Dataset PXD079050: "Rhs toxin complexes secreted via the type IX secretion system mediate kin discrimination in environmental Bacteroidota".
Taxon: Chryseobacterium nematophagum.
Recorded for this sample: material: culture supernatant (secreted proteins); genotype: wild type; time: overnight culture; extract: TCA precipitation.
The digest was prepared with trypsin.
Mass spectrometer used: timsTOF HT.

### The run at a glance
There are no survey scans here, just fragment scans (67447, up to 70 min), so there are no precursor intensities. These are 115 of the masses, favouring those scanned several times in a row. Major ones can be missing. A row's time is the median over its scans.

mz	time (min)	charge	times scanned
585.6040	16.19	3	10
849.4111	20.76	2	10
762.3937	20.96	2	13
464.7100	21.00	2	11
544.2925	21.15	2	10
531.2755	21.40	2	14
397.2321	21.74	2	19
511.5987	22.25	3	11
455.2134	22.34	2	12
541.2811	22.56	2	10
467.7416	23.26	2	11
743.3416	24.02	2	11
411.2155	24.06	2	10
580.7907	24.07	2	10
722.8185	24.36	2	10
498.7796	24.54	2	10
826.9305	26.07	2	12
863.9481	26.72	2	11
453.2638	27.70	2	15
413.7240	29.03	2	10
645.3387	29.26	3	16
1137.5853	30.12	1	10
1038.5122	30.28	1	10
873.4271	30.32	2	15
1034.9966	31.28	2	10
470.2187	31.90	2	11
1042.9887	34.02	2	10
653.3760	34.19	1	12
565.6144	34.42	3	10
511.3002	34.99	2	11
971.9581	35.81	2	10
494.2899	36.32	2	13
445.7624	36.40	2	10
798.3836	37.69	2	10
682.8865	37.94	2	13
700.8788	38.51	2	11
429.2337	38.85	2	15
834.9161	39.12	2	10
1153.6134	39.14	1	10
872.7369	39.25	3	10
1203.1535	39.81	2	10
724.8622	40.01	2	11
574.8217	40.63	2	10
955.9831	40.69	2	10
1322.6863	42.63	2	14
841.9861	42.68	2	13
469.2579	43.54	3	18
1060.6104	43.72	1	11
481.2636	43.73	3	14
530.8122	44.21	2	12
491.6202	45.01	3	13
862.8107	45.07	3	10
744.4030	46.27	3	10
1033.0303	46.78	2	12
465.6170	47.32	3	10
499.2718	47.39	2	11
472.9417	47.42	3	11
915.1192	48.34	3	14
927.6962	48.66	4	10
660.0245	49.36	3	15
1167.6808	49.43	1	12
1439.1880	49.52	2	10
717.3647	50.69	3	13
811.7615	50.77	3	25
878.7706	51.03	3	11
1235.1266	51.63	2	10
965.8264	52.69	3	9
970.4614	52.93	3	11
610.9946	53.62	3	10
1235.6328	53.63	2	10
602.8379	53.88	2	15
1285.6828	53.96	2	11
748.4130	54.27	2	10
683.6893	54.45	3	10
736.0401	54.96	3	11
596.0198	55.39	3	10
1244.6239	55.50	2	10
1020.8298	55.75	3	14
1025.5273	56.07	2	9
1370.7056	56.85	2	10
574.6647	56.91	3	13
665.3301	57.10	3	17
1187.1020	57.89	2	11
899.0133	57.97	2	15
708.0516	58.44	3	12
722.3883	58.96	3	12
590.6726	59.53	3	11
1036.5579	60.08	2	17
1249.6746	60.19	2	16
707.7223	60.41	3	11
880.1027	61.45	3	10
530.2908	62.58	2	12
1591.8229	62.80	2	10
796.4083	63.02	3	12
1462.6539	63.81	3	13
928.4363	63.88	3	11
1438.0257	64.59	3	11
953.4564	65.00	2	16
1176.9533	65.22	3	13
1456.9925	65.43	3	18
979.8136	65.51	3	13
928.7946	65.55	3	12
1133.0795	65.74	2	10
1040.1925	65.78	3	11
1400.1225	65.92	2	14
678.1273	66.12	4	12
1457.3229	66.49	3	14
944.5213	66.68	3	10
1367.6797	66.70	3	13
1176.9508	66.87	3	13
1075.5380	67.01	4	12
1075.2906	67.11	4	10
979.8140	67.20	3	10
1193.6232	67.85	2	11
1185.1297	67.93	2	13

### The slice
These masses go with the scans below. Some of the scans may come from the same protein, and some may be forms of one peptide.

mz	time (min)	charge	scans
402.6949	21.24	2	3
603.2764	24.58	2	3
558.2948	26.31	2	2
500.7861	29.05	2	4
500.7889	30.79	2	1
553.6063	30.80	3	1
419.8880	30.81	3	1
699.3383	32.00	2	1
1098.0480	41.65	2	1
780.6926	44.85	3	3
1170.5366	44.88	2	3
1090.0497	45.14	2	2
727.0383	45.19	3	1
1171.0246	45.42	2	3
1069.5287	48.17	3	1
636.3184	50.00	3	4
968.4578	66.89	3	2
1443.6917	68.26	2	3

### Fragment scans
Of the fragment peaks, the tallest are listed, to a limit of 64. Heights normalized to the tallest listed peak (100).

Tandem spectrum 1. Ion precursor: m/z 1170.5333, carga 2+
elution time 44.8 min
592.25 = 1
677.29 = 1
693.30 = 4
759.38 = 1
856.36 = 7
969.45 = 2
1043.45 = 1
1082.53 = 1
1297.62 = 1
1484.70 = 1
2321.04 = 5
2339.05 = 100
Putative peptide: TGSFGSSASNFGSALIYTC[+57.0215]GNNK, probability 0.90
Source protein: Fibrobacter succinogenes major paralogous domain-containing protein (D1632_06130, A0A3M7LB12)
Matched peaks:
592.25 → y5
677.29 → b8-H2O
693.30 → y6
856.36 → y7
969.45 → y8
1043.45 → b11
1082.53 → y9
1297.62 → y12
1484.70 → b16

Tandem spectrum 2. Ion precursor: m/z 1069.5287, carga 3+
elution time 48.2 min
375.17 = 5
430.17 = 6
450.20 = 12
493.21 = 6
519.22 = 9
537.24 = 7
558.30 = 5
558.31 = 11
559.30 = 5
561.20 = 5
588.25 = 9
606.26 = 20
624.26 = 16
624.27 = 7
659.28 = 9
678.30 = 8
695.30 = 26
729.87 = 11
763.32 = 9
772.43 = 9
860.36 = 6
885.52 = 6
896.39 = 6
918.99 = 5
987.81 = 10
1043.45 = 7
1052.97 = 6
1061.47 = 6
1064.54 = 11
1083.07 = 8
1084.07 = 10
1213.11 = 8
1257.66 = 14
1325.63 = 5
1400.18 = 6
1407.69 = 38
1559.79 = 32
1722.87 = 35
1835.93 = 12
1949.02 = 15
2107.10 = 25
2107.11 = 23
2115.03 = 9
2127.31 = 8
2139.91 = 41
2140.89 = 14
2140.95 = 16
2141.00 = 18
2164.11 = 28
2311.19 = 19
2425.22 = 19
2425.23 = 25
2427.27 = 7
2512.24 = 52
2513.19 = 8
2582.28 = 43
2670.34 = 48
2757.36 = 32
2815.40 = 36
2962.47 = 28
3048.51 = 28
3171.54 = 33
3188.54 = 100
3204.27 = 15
Against scan 1, the neutral mass is about 866.51 Da heavier. Recurring here: scan 1's b11. Moved by the same mass: scan 1's y6 to 1559.79 (y15 here), y7 to 1722.87 (y16 here), y8 to 1835.93 (y17 here), y9 to 1949.02 (y18 here), y12 to 2164.11 (y21 here).
Putative peptide: TGSFGSSASNFGSALIYTC[+57.0215]GNNKITLPATGGR, probability 0.99
Source protein: Fibrobacter succinogenes major paralogous domain-containing protein (D1632_06130, A0A3M7LB12)
Matched peaks:
375.17 → b4-H2O
450.20 → b5
519.22 → b6-H2O
537.24 → b6
558.30 → y6
606.26 → b7-H2O
624.26 → b7
695.30 → b8
729.87 → y14++
772.43 → y8
885.52 → y9
896.39 → b10
1043.45 → b11
1213.11 → y23++
1400.18 → b28-H2O++
1407.69 → y28++
1559.79 → y15
1722.87 → y16
1835.93 → y17
1949.02 → y18
2107.10 → y20
2164.11 → y21
2311.19 → y22
2425.23 → y23
2512.24 → y24
2670.34 → y26
2757.36 → y27
3048.51 → y30

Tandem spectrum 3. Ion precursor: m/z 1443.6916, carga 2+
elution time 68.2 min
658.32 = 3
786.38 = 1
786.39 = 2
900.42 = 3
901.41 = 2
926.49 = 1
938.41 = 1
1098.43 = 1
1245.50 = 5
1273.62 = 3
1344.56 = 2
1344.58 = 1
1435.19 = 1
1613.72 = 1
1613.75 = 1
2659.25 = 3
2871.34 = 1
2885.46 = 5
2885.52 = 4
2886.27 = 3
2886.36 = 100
Putative peptide: VQMDAIQNPLYGLVVFC[+57.0215]TDC[+57.0215]FGPNK, probability 0.90
Source protein: Fibrobacter succinogenes major paralogous domain-containing protein (D1632_06130, A0A3M7LB12)
Matched peaks:
658.32 → b6
786.38 → b7
900.42 → b8
938.41 → y8
1098.43 → y9
1245.50 → y10
1273.62 → b11
1344.56 → y11
1435.19 → parent-NH3++
1613.75 → y14
2659.25 → y23
2886.36 → parent

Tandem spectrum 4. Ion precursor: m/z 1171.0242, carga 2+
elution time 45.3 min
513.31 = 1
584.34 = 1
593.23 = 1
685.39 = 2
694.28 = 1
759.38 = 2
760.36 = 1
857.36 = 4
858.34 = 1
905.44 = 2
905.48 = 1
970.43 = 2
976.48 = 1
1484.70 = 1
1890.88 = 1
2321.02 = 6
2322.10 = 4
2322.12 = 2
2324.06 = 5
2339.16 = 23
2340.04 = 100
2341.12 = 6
Putative peptide: TGSFGSSASNFGSALIYTC[+57.0215]GNN[+0.9840]K, probability 0.30; TGSFGSSASNFGSALIYTC[+57.0215]GN[+0.9840]NK, probability 0.25
Source protein: Fibrobacter succinogenes major paralogous domain-containing protein (D1632_06130, A0A3M7LB12), if the peptide is right
Matched peaks (best match):
593.23 → y5
694.28 → y6
970.43 → y8
1484.70 → b16

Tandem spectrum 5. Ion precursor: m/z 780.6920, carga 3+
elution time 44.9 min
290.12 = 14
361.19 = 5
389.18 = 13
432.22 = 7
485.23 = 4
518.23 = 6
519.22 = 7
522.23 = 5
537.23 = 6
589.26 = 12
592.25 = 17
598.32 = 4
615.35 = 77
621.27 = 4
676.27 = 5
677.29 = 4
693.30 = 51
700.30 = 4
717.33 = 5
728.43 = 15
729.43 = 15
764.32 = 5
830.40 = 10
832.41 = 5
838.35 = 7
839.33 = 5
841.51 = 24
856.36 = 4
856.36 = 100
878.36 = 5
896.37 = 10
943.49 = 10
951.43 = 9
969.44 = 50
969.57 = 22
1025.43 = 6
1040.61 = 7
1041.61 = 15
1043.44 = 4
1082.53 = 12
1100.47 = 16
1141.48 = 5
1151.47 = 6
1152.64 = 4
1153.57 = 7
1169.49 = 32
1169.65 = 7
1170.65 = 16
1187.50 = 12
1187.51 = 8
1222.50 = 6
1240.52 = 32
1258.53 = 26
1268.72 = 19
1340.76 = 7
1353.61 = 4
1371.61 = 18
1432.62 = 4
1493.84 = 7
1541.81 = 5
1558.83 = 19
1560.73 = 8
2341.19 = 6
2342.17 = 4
The same neutral mass as scan 1, in a different charge state and at about the same time. The peaks in common include scan 1's b11, y5, y6, y7, y8 and y9.
Putative peptide: TGSFGSSASNFGSALIYTC[+57.0215]GNNK, probability 0.99
Source protein: Fibrobacter succinogenes major paralogous domain-containing protein (D1632_06130, A0A3M7LB12)
Matched peaks:
432.22 → y4
485.23 → y8++
519.22 → b6-H2O
537.23 → b6
592.25 → y5
676.27 → y6-NH3
677.29 → b8-H2O
693.30 → y6
764.32 → b9-H2O
838.35 → y7-H2O
839.33 → y7-NH3
856.36 → y7
878.36 → b10-H2O
896.37 → b10
951.43 → y8-H2O
969.44 → y8
1025.43 → b11-H2O
1043.44 → b11
1082.53 → y9
1100.47 → b12
1153.57 → y10
1169.49 → b13-H2O
1187.50 → b13
1240.52 → b14-H2O
1258.53 → b14
1353.61 → b15-H2O
1371.61 → b15

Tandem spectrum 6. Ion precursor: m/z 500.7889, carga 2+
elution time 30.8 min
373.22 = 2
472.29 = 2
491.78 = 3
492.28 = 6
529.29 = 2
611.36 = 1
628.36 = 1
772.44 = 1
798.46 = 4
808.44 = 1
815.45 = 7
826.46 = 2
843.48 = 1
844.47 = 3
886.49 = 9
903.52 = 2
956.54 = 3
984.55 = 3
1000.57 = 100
Putative peptide: PAGFRVPTR, probability 0.99
Source protein: Fibrobacter succinogenes major paralogous domain-containing protein (D1632_06130, A0A3M7LB12)
Matched peaks:
373.22 → y3
472.29 → y4
491.78 → parent-H2O++
492.28 → parent-NH3++
529.29 → b5
611.36 → y5-NH3
628.36 → b6
798.46 → a8
808.44 → b8-H2O
815.45 → y7-NH3
826.46 → b8
886.49 → y8-NH3
903.52 → y8
1000.57 → parent

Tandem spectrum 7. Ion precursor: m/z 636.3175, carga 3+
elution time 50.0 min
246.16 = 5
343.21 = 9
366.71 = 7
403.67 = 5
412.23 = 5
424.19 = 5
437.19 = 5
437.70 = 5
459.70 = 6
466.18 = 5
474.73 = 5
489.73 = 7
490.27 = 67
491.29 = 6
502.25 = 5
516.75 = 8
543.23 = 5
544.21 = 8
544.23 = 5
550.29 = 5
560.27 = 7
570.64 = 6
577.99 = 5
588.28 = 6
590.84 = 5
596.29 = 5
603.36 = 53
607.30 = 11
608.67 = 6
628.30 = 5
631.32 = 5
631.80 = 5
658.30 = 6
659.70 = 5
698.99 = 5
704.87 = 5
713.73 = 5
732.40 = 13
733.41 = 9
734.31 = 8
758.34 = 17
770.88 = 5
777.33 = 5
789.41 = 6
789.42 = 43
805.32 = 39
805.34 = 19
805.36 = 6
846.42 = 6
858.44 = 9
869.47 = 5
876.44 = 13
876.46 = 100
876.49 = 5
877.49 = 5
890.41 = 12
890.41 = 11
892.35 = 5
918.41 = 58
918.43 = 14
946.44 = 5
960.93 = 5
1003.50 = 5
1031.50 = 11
Putative peptide: AYGHNFN[+0.9840]LLSGEIFPAR, probability 0.60; AYGHN[+0.9840]FNLLSGEIFPAR, probability 0.35
Source protein: Fibrobacter succinogenes major paralogous domain-containing protein (D1632_06130, A0A3M7LB12)
Matched peaks (best match):
343.21 → y3
366.71 → y6++
459.70 → b8++
490.27 → y4
543.23 → b5
588.28 → b11++
603.36 → y5
732.40 → y6
777.33 → a7
789.42 → y7
805.32 → b7
858.44 → y8-H2O
876.46 → y8
890.41 → a8
918.41 → b8
1003.50 → a9
1031.50 → b9

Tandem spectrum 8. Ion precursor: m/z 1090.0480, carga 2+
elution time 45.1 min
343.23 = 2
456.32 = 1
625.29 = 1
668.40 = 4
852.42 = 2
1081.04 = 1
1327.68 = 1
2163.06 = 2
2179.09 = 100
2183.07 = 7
Putative peptide: VWMAHNLGADTSLDPDIPVK, probability 0.90
Source protein: Fibrobacter succinogenes major paralogous domain-containing protein (D1632_06130, A0A3M7LB12)
Matched peaks:
343.23 → y3
456.32 → y4
625.29 → b5
668.40 → y6
852.42 → b7
1081.04 → parent-H2O++
1327.68 → y13
2179.09 → parent

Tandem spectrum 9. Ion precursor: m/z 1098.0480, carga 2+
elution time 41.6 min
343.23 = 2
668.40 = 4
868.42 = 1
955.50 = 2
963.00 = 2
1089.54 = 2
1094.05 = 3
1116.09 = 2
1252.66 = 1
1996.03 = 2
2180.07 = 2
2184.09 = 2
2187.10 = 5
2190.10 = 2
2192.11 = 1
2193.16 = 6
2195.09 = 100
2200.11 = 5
Compared with scan 8, this peptide measures about 16.00 Da heavier. Recurring here: scan 8's y3 and y6. Shifted by that mass: that scan's b7 to 868.42.
Putative peptide: VWM[+15.9949]AHNLGADTSLDPDIPVK, probability 0.60
Source protein: Fibrobacter succinogenes major paralogous domain-containing protein (D1632_06130, A0A3M7LB12), if the peptide is right
Matched peaks:
343.23 → y3
668.40 → y6
868.42 → b7
1089.54 → parent-NH3++
1252.66 → y12-H2O
2195.09 → parent

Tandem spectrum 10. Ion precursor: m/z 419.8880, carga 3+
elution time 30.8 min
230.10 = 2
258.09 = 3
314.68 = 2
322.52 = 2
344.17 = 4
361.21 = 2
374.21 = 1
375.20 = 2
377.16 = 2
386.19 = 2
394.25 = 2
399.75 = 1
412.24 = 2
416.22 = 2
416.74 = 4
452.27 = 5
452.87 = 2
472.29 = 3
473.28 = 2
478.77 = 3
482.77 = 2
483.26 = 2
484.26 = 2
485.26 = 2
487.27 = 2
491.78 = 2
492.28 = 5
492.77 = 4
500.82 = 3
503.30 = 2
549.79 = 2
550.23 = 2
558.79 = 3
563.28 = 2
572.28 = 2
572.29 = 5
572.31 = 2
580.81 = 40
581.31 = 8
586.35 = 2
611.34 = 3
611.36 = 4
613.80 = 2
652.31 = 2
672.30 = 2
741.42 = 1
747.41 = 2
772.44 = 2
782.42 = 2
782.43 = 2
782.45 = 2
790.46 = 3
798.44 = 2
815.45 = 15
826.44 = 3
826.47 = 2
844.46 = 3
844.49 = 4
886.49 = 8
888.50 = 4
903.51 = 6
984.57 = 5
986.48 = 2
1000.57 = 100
Putative peptide: PC[+57.0215]PAGFRVPTR, probability 0.98
Source protein: Fibrobacter succinogenes major paralogous domain-containing protein (D1632_06130, A0A3M7LB12)
Matched peaks:
230.10 → a2
258.09 → b2
416.74 → y7++
452.27 → y8++
472.29 → y4
491.78 → y9-H2O++
492.28 → y9-NH3++
572.29 → y10-NH3++
580.81 → y10++
611.36 → y5-NH3
815.45 → y7-NH3
886.49 → y8-NH3
903.51 → y8
1000.57 → y9

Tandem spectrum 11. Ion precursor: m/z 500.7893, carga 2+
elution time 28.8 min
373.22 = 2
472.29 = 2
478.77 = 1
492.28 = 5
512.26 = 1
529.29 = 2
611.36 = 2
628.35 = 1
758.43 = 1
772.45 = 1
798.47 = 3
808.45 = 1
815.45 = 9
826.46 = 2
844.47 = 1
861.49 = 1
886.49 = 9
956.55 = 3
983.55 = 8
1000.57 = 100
Same precursor as scan 6, but 2 min earlier. The peaks in common include scan 6's b5, b6, b8, y3 and y4.
Putative peptide: PAGFRVPTR, probability 0.90
Source protein: Fibrobacter succinogenes major paralogous domain-containing protein (D1632_06130, A0A3M7LB12)
Matched peaks:
373.22 → y3
472.29 → y4
492.28 → parent-NH3++
512.26 → b5-NH3
529.29 → b5
611.36 → y5-NH3
628.35 → b6
758.43 → y6-NH3
798.47 → a8
808.45 → b8-H2O
815.45 → y7-NH3
826.46 → b8
886.49 → y8-NH3
1000.57 → parent

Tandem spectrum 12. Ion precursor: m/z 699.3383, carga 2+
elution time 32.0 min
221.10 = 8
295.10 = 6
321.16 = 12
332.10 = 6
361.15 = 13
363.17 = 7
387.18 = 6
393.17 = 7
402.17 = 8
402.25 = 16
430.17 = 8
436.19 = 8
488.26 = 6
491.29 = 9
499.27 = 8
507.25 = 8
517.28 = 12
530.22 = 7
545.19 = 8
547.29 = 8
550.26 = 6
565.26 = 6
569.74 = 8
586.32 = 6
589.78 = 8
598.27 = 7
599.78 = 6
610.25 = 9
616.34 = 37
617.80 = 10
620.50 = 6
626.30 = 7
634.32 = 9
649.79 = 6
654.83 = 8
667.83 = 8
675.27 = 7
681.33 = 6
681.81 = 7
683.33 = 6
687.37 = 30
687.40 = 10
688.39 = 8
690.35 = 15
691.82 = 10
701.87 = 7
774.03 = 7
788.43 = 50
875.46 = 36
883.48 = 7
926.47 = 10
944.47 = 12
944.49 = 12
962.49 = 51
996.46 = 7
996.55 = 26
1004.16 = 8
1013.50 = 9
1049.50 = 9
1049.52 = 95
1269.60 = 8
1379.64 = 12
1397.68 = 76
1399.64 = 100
Putative peptide: GAGYSSSTAVDNIR, probability 0.99
Source protein: Fibrobacter succinogenes major paralogous domain-containing protein (D1632_06130, A0A3M7LB12)
Matched peaks:
402.25 → y3
436.19 → b5
517.28 → y4
610.25 → b7
616.34 → y5
626.30 → y12-H2O++
687.37 → y6
788.43 → y7
875.46 → y8
944.47 → y9-H2O
962.49 → y9
1049.52 → y10
1269.60 → y12

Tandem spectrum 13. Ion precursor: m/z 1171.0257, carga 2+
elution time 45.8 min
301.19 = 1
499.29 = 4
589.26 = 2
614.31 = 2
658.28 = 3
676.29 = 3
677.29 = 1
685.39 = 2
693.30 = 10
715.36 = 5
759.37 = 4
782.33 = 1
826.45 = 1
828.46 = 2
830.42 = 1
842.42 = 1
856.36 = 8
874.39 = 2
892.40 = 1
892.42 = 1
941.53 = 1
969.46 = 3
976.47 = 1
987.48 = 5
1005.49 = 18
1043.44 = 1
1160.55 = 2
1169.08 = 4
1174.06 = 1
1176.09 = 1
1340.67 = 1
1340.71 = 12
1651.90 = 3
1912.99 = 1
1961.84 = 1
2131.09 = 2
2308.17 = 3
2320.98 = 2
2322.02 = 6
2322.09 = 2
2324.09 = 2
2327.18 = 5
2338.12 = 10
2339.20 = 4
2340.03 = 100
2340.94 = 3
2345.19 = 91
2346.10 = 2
Putative peptide: TGSFGSSASNFGSALIYTC[+57.0215]GNNK selected as M+1, probability 0.30; TGSFGSSASN[+0.9840]FGSALIYTC[+57.0215]GNNK, probability 0.10
Source protein: Fibrobacter succinogenes major paralogous domain-containing protein (D1632_06130, A0A3M7LB12), if the peptide is right
Matched peaks (best match):
677.29 → b8-H2O
693.30 → y6
782.33 → b9
856.36 → y7
969.46 → y8
1043.44 → b11

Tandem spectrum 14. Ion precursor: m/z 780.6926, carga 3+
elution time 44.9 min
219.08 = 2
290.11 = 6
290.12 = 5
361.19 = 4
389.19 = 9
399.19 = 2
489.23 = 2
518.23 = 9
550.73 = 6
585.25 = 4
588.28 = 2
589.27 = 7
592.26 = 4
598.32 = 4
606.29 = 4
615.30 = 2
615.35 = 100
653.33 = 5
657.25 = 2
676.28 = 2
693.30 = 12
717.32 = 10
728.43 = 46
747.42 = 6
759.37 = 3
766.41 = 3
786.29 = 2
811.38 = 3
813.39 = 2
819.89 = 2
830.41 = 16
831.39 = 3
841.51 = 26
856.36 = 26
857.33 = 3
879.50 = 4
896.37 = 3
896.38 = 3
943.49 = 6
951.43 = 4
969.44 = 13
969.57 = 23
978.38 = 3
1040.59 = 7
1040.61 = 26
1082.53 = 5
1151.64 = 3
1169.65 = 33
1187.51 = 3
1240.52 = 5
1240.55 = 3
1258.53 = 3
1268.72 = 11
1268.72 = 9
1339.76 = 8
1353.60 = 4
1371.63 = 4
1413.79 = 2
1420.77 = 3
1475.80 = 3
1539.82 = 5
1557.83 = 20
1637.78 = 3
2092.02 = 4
Same precursor as scan 5 and at about the same time. Shared peaks include that scan's b13, b14, b15, y5, y6, y7, y8 and y9.
Putative peptide: TGSFGSSASNFGSALIYTC[+57.0215]GNNK, probability 0.90
Source protein: Fibrobacter succinogenes major paralogous domain-containing protein (D1632_06130, A0A3M7LB12)
Matched peaks:
592.26 → y5
676.28 → y6-NH3
693.30 → y6
856.36 → y7
896.38 → b10
951.43 → y8-H2O
969.44 → y8
1082.53 → y9
1187.51 → b13
1240.52 → b14-H2O
1258.53 → b14
1353.60 → b15-H2O
1371.63 → b15

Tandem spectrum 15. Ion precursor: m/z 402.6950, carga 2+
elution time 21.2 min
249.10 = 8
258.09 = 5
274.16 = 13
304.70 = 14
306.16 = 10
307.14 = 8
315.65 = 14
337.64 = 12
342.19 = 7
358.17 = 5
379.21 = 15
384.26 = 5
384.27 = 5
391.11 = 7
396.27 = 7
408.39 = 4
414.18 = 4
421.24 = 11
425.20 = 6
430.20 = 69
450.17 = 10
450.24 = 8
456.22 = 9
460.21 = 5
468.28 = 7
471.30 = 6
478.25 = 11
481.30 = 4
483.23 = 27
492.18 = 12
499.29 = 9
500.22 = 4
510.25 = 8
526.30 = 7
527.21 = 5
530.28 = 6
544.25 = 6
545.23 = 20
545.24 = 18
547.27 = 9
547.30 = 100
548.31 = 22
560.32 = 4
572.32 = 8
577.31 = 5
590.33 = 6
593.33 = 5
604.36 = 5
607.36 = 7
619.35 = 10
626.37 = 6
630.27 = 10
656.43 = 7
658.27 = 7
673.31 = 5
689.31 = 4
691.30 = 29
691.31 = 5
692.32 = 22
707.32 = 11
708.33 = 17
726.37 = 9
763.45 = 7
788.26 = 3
Compared with scan 10, this peptide measures about 453.27 Da lighter. The peaks in common include scan 10's b2. Moved by the same mass: that scan's y8 to 450.24 (y4 here), y9 to 547.30 (y5 here).
Putative peptide: PC[+57.0215]PAGFR, probability 0.98
Source protein: Fibrobacter succinogenes major paralogous domain-containing protein (D1632_06130, A0A3M7LB12)
Matched peaks:
258.09 → b2
274.16 → y5++
379.21 → y3
450.24 → y4
530.28 → y5-NH3
547.30 → y5
630.27 → b6
707.32 → y6

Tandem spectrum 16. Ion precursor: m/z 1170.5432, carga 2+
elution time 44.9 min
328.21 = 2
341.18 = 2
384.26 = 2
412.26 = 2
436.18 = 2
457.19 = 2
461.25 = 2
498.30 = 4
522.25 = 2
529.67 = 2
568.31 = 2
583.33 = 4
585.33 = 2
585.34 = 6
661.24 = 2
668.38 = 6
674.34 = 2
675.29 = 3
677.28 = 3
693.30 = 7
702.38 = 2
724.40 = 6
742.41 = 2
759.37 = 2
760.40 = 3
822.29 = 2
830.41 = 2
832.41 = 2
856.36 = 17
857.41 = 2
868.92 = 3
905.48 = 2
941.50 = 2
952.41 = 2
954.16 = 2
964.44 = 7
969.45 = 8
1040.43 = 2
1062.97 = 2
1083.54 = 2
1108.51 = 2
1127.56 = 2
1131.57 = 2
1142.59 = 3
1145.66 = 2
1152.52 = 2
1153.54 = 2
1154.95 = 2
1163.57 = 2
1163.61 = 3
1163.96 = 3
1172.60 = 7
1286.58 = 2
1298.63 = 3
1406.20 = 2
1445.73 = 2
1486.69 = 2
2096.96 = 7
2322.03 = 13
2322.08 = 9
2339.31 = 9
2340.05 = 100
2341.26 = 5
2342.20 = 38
Same neutral mass as scan 14, in a different charge state and at about the same time. Recurring here: scan 14's y6, y7 and y8.
Putative peptide: TGSFGSSASNFGSALIYTC[+57.0215]GNNK, probability 0.60
Source protein: Fibrobacter succinogenes major paralogous domain-containing protein (D1632_06130, A0A3M7LB12), if the peptide is right
Matched peaks:
675.29 → y6-H2O
677.28 → b8-H2O
693.30 → y6
856.36 → y7
952.41 → y8-NH3
969.45 → y8
1153.54 → y10
2340.05 → parent
Likely interfering peptide: VVNVTATGYYYYDAPNSQWK [z=2] - b4 412.26, y3 461.25, b8 742.41, y6 759.37, y7 830.41, y9 1108.51

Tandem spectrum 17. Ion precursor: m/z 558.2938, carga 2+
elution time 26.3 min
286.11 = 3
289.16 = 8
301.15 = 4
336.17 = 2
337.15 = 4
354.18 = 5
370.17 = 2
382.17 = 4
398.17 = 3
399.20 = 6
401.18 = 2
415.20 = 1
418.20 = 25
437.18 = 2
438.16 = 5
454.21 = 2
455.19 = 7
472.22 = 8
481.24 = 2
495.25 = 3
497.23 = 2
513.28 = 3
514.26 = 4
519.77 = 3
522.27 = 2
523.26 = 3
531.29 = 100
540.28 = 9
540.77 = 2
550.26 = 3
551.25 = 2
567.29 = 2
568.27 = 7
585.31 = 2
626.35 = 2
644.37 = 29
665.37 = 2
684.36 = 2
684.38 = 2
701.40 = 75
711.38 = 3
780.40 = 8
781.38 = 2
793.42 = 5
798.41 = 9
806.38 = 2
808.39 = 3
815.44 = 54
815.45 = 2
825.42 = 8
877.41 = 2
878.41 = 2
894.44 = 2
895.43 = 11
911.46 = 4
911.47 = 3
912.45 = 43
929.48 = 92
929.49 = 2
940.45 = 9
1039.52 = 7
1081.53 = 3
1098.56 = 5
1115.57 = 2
Putative peptide: SVNNGILENR, probability 0.99
Source protein: Fibrobacter succinogenes major paralogous domain-containing protein (D1632_06130, A0A3M7LB12)
Matched peaks:
286.11 → internal NNG
289.16 → y2
301.15 → b3
398.17 → b4-NH3
401.18 → y3-NH3
415.20 → b4
418.20 → y3
454.21 → b5-H2O
455.19 → b5-NH3
472.22 → b5
513.28 → y4-H2O
514.26 → y4-NH3
531.29 → y4
567.29 → b6-H2O
568.27 → b6-NH3
585.31 → b6
644.37 → y5
684.36 → y6-NH3
701.40 → y6
798.41 → y7-NH3
815.44 → y7
911.47 → y8-H2O
912.45 → y8-NH3
929.48 → y8

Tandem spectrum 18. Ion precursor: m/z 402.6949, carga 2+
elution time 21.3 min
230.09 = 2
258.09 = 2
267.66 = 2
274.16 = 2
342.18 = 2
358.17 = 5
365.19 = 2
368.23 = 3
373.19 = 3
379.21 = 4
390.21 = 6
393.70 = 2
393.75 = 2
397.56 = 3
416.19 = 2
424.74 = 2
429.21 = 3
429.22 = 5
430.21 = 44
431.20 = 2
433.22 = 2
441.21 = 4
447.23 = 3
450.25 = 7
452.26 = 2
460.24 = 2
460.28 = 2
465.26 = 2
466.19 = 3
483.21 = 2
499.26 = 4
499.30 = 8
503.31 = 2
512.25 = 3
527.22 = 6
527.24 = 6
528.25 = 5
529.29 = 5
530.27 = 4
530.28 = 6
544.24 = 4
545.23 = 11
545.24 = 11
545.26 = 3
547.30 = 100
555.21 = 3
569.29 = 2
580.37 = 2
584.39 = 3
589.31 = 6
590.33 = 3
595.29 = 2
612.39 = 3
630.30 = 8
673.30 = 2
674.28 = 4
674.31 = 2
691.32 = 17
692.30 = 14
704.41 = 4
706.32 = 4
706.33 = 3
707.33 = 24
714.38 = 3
The same precursor as scan 15 and at about the same time. Recurring here: scan 15's b2, y3, y4, y5, y5++ and y6.
Putative peptide: PC[+57.0215]PAGFR, probability 0.98
Source protein: Fibrobacter succinogenes major paralogous domain-containing protein (D1632_06130, A0A3M7LB12)
Matched peaks:
230.09 → a2
258.09 → b2
274.16 → y5++
373.19 → internal PAGF
379.21 → y3
433.22 → y4-NH3
450.25 → y4
483.21 → b5
530.27 → y5-NH3
547.30 → y5
707.33 → y6

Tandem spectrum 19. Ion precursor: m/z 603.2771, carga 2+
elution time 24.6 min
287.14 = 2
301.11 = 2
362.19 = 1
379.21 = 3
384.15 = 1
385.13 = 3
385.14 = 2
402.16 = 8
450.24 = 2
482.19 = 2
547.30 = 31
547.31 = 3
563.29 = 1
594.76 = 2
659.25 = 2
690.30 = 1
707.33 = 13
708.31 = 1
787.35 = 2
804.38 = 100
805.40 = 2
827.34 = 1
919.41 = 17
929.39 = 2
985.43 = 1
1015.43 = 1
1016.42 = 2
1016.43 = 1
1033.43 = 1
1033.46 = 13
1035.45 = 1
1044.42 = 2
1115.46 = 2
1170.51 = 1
Relative to scan 15, this peptide measures about 401.16 Da heavier. Recurring here: scan 15's y3, y4, y5 and y6. Moved by the same mass: scan 15's b2 to 659.25 (b6 here).
Putative peptide: TANDPC[+57.0215]PAGFR, probability 0.99
Source protein: Fibrobacter succinogenes major paralogous domain-containing protein (D1632_06130, A0A3M7LB12)
Matched peaks:
287.14 → b3
301.11 → internal AND
362.19 → y3-NH3
379.21 → y3
384.15 → b4-H2O
385.13 → b4-NH3
402.16 → b4
450.24 → y4
482.19 → b5-NH3
547.30 → y5
594.76 → parent-NH3++
659.25 → b6
690.30 → y6-NH3
707.33 → y6
787.35 → y7-NH3
804.38 → y7
827.34 → b8
919.41 → y8
1015.43 → y9-H2O
1016.43 → y9-NH3
1033.46 → y9

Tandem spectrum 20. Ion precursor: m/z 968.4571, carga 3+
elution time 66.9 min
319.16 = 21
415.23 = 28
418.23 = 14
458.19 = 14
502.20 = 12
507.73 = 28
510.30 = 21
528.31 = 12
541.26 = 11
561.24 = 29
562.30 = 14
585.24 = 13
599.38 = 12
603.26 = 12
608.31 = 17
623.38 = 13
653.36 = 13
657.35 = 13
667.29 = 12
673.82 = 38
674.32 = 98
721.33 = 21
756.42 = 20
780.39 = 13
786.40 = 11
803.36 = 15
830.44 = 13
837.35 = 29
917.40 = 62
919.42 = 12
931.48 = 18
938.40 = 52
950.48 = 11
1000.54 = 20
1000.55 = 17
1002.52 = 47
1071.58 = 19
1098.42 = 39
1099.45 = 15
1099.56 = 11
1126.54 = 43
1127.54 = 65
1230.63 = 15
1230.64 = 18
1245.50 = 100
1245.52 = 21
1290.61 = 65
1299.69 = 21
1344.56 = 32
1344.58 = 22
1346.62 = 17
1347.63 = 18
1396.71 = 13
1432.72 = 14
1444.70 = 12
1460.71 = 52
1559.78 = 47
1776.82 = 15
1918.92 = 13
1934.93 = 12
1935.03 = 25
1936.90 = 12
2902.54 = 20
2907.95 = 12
Relative to scan 3, the neutral mass is about 16.98 Da heavier. Recurring here: that scan's y8, y9, y10 and y11. Moved by the same mass: that scan's b7 to 803.36, b8 to 917.40, b11 to 1290.61.
Putative peptide: VQM[+15.9949]DAIQ[+0.9840]NPLYGLVVFC[+57.0215]TDC[+57.0215]FGPNK, probability 0.90; VQM[+15.9949]DAIQN[+0.9840]PLYGLVVFC[+57.0215]TDC[+57.0215]FGPNK, probability 0.05
Source protein: Fibrobacter succinogenes major paralogous domain-containing protein (D1632_06130, A0A3M7LB12)
Matched peaks (best match):
415.23 → y4
561.24 → b5
562.30 → y5
674.32 → b6
803.36 → b7
837.35 → y7
917.40 → b8
938.40 → y8
1098.42 → y9
1127.54 → b10
1245.50 → y10
1290.61 → b11
1344.56 → y11
1347.63 → b12
1396.71 → b13-CH4SO
1460.71 → b13
1559.78 → b14
1776.82 → y15

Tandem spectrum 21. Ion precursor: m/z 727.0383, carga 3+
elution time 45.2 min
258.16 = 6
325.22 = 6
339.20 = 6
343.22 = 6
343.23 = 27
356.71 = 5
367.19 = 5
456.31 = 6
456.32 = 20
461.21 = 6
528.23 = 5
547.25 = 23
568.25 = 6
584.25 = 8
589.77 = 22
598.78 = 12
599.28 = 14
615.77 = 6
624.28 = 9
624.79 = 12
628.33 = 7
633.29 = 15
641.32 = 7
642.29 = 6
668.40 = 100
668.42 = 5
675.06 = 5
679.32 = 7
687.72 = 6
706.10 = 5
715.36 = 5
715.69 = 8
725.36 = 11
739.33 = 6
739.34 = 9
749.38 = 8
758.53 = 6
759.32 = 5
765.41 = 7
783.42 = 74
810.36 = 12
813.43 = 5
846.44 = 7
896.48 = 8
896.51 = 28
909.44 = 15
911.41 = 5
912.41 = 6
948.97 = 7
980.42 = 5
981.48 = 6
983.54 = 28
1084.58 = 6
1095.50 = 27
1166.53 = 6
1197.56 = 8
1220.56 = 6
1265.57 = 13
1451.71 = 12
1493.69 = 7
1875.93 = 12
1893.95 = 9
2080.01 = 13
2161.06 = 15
Same neutral mass as scan 8, in a different charge state and at about the same time. The peaks in common include scan 8's y3, y4 and y6.
Putative peptide: VWMAHNLGADTSLDPDIPVK, probability 0.99
Source protein: Fibrobacter succinogenes major paralogous domain-containing protein (D1632_06130, A0A3M7LB12)
Matched peaks:
258.16 → a2
343.23 → y3
456.32 → y4
589.77 → b11-H2O++
598.78 → b11++
633.29 → b12-H2O++
642.29 → b12++
668.40 → y6
739.33 → b6
765.41 → y7-H2O
783.42 → y7
846.44 → y16++
896.51 → y8
909.44 → b8
983.54 → y9
1084.58 → y10
1095.50 → b10
1265.57 → b12-H2O
1493.69 → b14-H2O
1875.93 → y18-H2O
1893.95 → y18
2080.01 → y19

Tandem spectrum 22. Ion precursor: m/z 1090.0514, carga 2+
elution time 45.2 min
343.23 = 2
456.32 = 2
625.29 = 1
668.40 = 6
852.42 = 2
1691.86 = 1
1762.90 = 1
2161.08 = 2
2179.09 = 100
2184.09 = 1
Same neutral mass as scan 21, at another charge and at about the same time. The peaks in common include scan 21's y3, y4 and y6.
Putative peptide: VWMAHNLGADTSLDPDIPVK, probability 0.90
Source protein: Fibrobacter succinogenes major paralogous domain-containing protein (D1632_06130, A0A3M7LB12)
Matched peaks:
343.23 → y3
456.32 → y4
625.29 → b5
668.40 → y6
852.42 → b7
1691.86 → y16
1762.90 → y17
2179.09 → parent

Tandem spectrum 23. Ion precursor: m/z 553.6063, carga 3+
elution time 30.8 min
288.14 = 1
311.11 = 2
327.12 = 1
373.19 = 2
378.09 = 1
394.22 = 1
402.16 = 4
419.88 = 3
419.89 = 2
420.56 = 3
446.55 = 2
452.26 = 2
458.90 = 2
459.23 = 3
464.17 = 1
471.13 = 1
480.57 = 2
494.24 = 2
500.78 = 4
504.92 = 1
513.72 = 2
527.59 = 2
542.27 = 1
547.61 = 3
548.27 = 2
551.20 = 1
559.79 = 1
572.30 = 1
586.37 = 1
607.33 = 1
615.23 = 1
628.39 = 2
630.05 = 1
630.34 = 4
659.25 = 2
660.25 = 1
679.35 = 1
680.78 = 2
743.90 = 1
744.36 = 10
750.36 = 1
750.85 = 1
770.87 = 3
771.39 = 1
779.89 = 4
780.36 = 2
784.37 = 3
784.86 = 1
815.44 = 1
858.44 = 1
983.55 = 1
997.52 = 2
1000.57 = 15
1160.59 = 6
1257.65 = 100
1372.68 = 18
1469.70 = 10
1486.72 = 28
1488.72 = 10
Against scan 10, the neutral mass is about 401.15 Da heavier. The peaks in common include scan 10's y8++ and y9. Moved by the same mass: that scan's b2 to 659.25 (b6 here).
Putative peptide: TANDPC[+57.0215]PAGFRVPTR, probability 0.99
Source protein: Fibrobacter succinogenes major paralogous domain-containing protein (D1632_06130, A0A3M7LB12)
Matched peaks:
373.19 → internal PAGF
402.16 → b4
452.26 → y8++
500.78 → y9++
547.61 → parent-H2O+++
572.30 → y10-NH3++
628.39 → y5
659.25 → b6
770.87 → y14-NH3++
983.55 → y9-NH3
1000.57 → y9
1160.59 → y10
1257.65 → y11
1372.68 → y12
1469.70 → y13-NH3
1486.72 → y13

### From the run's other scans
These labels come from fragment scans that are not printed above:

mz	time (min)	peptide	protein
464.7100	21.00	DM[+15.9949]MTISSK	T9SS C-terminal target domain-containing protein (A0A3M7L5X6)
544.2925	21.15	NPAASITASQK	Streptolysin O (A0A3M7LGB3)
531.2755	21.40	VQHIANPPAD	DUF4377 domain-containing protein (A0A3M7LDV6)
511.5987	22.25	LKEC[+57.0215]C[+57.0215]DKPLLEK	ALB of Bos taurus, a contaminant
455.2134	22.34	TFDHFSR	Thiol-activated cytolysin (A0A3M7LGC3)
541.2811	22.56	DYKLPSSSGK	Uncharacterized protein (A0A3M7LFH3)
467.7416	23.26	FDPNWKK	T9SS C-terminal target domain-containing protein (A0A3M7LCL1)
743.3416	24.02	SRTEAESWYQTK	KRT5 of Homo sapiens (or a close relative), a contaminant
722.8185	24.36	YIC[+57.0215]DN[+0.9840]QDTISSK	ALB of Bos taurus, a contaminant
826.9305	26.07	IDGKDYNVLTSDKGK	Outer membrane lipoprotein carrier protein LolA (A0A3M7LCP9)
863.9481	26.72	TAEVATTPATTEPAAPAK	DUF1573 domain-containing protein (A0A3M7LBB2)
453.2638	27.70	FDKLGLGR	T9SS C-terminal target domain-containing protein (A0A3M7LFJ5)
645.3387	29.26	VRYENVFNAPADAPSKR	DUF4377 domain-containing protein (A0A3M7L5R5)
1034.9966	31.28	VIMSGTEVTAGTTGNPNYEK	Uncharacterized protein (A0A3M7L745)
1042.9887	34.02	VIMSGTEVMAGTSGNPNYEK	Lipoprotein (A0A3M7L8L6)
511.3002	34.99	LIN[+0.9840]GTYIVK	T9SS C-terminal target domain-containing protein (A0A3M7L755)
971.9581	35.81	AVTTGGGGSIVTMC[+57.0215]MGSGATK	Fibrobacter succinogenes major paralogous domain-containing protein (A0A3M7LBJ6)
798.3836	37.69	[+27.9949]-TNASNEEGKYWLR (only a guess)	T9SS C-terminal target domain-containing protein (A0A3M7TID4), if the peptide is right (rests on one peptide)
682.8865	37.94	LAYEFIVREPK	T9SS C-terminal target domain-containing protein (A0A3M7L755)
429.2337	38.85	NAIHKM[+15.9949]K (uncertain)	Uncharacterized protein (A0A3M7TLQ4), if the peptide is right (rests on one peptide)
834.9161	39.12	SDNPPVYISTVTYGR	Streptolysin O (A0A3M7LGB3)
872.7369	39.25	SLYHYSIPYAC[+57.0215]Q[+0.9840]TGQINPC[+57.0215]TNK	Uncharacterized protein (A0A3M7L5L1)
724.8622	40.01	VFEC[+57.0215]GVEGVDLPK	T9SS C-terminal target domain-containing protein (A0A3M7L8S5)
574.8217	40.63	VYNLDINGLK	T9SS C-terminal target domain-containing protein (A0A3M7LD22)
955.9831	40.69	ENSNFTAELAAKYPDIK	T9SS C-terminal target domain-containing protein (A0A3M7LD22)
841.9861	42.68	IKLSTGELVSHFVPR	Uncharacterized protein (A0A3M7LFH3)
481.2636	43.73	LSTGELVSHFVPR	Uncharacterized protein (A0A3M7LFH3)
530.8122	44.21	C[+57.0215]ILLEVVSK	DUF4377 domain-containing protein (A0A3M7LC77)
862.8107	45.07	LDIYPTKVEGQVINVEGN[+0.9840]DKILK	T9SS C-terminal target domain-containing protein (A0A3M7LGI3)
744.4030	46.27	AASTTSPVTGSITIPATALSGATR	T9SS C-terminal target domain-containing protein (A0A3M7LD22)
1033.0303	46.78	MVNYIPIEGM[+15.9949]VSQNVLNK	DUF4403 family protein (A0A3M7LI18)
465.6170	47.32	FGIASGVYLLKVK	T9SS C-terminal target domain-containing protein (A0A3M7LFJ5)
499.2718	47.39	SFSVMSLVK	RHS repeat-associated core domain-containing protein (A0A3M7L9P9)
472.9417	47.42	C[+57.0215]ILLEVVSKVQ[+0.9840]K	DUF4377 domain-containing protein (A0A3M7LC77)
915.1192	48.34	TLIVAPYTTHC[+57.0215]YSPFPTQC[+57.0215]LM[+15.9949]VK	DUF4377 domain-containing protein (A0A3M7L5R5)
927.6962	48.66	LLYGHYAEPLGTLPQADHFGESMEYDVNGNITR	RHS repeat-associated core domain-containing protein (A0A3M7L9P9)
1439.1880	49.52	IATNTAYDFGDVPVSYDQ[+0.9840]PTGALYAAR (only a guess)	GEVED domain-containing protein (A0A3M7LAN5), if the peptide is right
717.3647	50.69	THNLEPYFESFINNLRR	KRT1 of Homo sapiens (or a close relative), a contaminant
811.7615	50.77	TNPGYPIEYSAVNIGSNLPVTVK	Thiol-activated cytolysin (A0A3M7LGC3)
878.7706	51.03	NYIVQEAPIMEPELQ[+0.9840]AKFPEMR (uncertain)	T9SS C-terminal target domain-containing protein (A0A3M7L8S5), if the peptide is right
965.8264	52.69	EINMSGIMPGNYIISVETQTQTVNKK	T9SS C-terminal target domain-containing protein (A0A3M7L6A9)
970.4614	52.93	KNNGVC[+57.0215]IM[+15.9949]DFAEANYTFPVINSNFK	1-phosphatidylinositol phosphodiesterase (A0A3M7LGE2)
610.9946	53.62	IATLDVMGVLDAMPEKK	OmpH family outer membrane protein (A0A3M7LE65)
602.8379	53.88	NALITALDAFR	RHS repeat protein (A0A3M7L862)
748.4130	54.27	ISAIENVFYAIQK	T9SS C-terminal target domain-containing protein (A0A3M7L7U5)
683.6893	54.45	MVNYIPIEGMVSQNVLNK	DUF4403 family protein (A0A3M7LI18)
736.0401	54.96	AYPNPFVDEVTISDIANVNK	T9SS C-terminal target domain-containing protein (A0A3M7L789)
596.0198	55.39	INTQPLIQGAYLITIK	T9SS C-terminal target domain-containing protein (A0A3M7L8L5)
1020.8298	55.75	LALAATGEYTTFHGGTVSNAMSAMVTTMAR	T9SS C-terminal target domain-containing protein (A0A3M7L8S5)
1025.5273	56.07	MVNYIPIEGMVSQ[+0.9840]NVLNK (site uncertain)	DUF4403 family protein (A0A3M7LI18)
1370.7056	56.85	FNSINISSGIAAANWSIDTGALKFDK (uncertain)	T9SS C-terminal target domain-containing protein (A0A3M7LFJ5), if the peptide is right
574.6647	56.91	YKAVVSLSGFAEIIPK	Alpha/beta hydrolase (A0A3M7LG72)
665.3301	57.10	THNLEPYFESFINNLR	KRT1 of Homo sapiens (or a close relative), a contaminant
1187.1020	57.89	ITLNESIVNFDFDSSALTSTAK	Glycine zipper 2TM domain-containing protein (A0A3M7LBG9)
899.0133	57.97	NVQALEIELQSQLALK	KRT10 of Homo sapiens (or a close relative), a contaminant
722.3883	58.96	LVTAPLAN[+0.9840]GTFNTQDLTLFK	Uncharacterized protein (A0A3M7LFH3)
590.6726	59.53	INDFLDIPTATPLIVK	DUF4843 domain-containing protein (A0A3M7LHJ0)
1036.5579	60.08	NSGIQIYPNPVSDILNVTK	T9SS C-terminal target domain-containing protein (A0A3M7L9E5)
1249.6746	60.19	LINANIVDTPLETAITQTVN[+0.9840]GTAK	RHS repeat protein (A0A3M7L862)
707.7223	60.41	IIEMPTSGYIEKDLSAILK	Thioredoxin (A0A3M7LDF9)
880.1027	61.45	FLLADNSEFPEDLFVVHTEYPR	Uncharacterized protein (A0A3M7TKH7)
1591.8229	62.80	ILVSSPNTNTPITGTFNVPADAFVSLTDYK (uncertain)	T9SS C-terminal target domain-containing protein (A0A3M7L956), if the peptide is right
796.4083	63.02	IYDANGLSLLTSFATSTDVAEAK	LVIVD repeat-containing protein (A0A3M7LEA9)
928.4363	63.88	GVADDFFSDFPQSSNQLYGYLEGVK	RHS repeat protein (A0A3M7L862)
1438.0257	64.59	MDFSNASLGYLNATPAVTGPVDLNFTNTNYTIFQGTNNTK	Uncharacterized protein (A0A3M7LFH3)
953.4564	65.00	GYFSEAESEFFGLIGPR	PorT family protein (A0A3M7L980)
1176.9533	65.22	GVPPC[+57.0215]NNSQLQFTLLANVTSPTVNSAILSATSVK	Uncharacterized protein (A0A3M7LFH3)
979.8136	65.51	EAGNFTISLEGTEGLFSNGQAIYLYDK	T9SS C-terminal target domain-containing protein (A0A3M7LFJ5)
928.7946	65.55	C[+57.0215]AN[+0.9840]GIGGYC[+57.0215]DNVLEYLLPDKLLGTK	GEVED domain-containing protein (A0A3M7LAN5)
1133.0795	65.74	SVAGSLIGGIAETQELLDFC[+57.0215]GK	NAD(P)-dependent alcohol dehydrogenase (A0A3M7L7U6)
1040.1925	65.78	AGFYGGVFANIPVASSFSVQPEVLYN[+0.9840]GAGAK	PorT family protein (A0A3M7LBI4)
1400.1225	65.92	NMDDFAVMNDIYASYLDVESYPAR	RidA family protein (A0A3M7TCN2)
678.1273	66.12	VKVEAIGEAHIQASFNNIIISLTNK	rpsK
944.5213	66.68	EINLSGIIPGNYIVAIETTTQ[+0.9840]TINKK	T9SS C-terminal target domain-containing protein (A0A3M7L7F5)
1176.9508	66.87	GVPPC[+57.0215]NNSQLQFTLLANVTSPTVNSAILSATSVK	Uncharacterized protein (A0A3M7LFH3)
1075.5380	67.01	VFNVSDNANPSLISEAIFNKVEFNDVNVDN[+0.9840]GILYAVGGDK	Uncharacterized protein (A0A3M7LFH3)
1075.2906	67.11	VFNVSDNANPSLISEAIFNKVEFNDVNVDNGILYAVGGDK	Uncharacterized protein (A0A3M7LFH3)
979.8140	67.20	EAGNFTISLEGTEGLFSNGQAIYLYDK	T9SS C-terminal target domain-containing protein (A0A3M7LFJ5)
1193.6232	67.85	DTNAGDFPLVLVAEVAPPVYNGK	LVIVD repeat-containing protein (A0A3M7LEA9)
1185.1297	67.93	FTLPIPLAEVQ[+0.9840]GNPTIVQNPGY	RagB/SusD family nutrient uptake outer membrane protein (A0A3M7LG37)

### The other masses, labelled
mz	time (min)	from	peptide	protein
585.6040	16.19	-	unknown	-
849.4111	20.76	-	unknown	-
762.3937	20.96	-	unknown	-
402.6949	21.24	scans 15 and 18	PC[+57.0215]PAGFR	Fibrobacter succinogenes major paralogous domain-containing protein (A0A3M7LB12)
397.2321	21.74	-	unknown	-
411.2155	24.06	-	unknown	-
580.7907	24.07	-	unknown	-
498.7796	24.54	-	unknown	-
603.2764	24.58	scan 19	TANDPC[+57.0215]PAGFR	Fibrobacter succinogenes major paralogous domain-containing protein (A0A3M7LB12)
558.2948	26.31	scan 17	SVNNGILENR	Fibrobacter succinogenes major paralogous domain-containing protein (A0A3M7LB12)
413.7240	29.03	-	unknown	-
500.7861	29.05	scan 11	PAGFRVPTR	Fibrobacter succinogenes major paralogous domain-containing protein (A0A3M7LB12)
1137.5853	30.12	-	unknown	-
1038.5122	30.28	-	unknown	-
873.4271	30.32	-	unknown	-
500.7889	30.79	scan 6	PAGFRVPTR	Fibrobacter succinogenes major paralogous domain-containing protein (A0A3M7LB12)
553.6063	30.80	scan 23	TANDPC[+57.0215]PAGFRVPTR	Fibrobacter succinogenes major paralogous domain-containing protein (A0A3M7LB12)
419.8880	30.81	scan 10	PC[+57.0215]PAGFRVPTR	Fibrobacter succinogenes major paralogous domain-containing protein (A0A3M7LB12)
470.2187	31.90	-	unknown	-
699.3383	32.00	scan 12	GAGYSSSTAVDNIR	Fibrobacter succinogenes major paralogous domain-containing protein (A0A3M7LB12)
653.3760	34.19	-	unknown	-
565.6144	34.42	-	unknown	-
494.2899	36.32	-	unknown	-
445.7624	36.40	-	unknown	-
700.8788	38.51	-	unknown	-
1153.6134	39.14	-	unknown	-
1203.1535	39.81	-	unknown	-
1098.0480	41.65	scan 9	VWM[+15.9949]AHNLGADTSLDPDIPVK (uncertain)	Fibrobacter succinogenes major paralogous domain-containing protein (A0A3M7LB12), if the peptide is right
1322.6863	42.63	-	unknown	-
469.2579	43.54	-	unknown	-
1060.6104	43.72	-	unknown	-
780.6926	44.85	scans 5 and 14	TGSFGSSASNFGSALIYTC[+57.0215]GNNK	Fibrobacter succinogenes major paralogous domain-containing protein (A0A3M7LB12)
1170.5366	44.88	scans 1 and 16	TGSFGSSASNFGSALIYTC[+57.0215]GNNK	Fibrobacter succinogenes major paralogous domain-containing protein (A0A3M7LB12)
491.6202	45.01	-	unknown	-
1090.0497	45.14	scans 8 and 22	VWMAHNLGADTSLDPDIPVK	Fibrobacter succinogenes major paralogous domain-containing protein (A0A3M7LB12)
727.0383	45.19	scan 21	VWMAHNLGADTSLDPDIPVK	Fibrobacter succinogenes major paralogous domain-containing protein (A0A3M7LB12)
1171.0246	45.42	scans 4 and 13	TGSFGSSASNFGSALIYTC[+57.0215]GNNK selected as M+1 (only a guess)	Fibrobacter succinogenes major paralogous domain-containing protein (A0A3M7LB12), if the peptide is right
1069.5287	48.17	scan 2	TGSFGSSASNFGSALIYTC[+57.0215]GNNKITLPATGGR	Fibrobacter succinogenes major paralogous domain-containing protein (A0A3M7LB12)
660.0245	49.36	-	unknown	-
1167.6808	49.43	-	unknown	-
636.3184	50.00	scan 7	AYGHNFN[+0.9840]LLSGEIFPAR (site uncertain)	Fibrobacter succinogenes major paralogous domain-containing protein (A0A3M7LB12)
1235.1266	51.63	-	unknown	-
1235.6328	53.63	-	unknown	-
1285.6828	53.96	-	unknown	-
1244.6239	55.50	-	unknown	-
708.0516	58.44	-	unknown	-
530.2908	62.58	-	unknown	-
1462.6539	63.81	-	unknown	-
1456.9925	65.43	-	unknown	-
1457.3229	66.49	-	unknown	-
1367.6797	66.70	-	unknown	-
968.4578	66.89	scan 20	VQM[+15.9949]DAIQ[+0.9840]NPLYGLVVFC[+57.0215]TDC[+57.0215]FGPNK (site uncertain)	Fibrobacter succinogenes major paralogous domain-containing protein (A0A3M7LB12)
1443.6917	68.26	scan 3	VQMDAIQNPLYGLVVFC[+57.0215]TDC[+57.0215]FGPNK	Fibrobacter succinogenes major paralogous domain-containing protein (A0A3M7LB12)

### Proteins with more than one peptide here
- Scans 1, 2, 3, 5, 6, 7, 8, 10, 11, 12, 14, 15, 17, 18, 19, 20, 21, 22 and 23: 12 peptides of Fibrobacter succinogenes major paralogous domain-containing protein (D1632_06130, A0A3M7LB12). These scans cover residues 173-197, 444-463, 514-528, 543-584 and 587-617 of its 632 residues. Scans 4, 9, 13 and 16 may belong here too.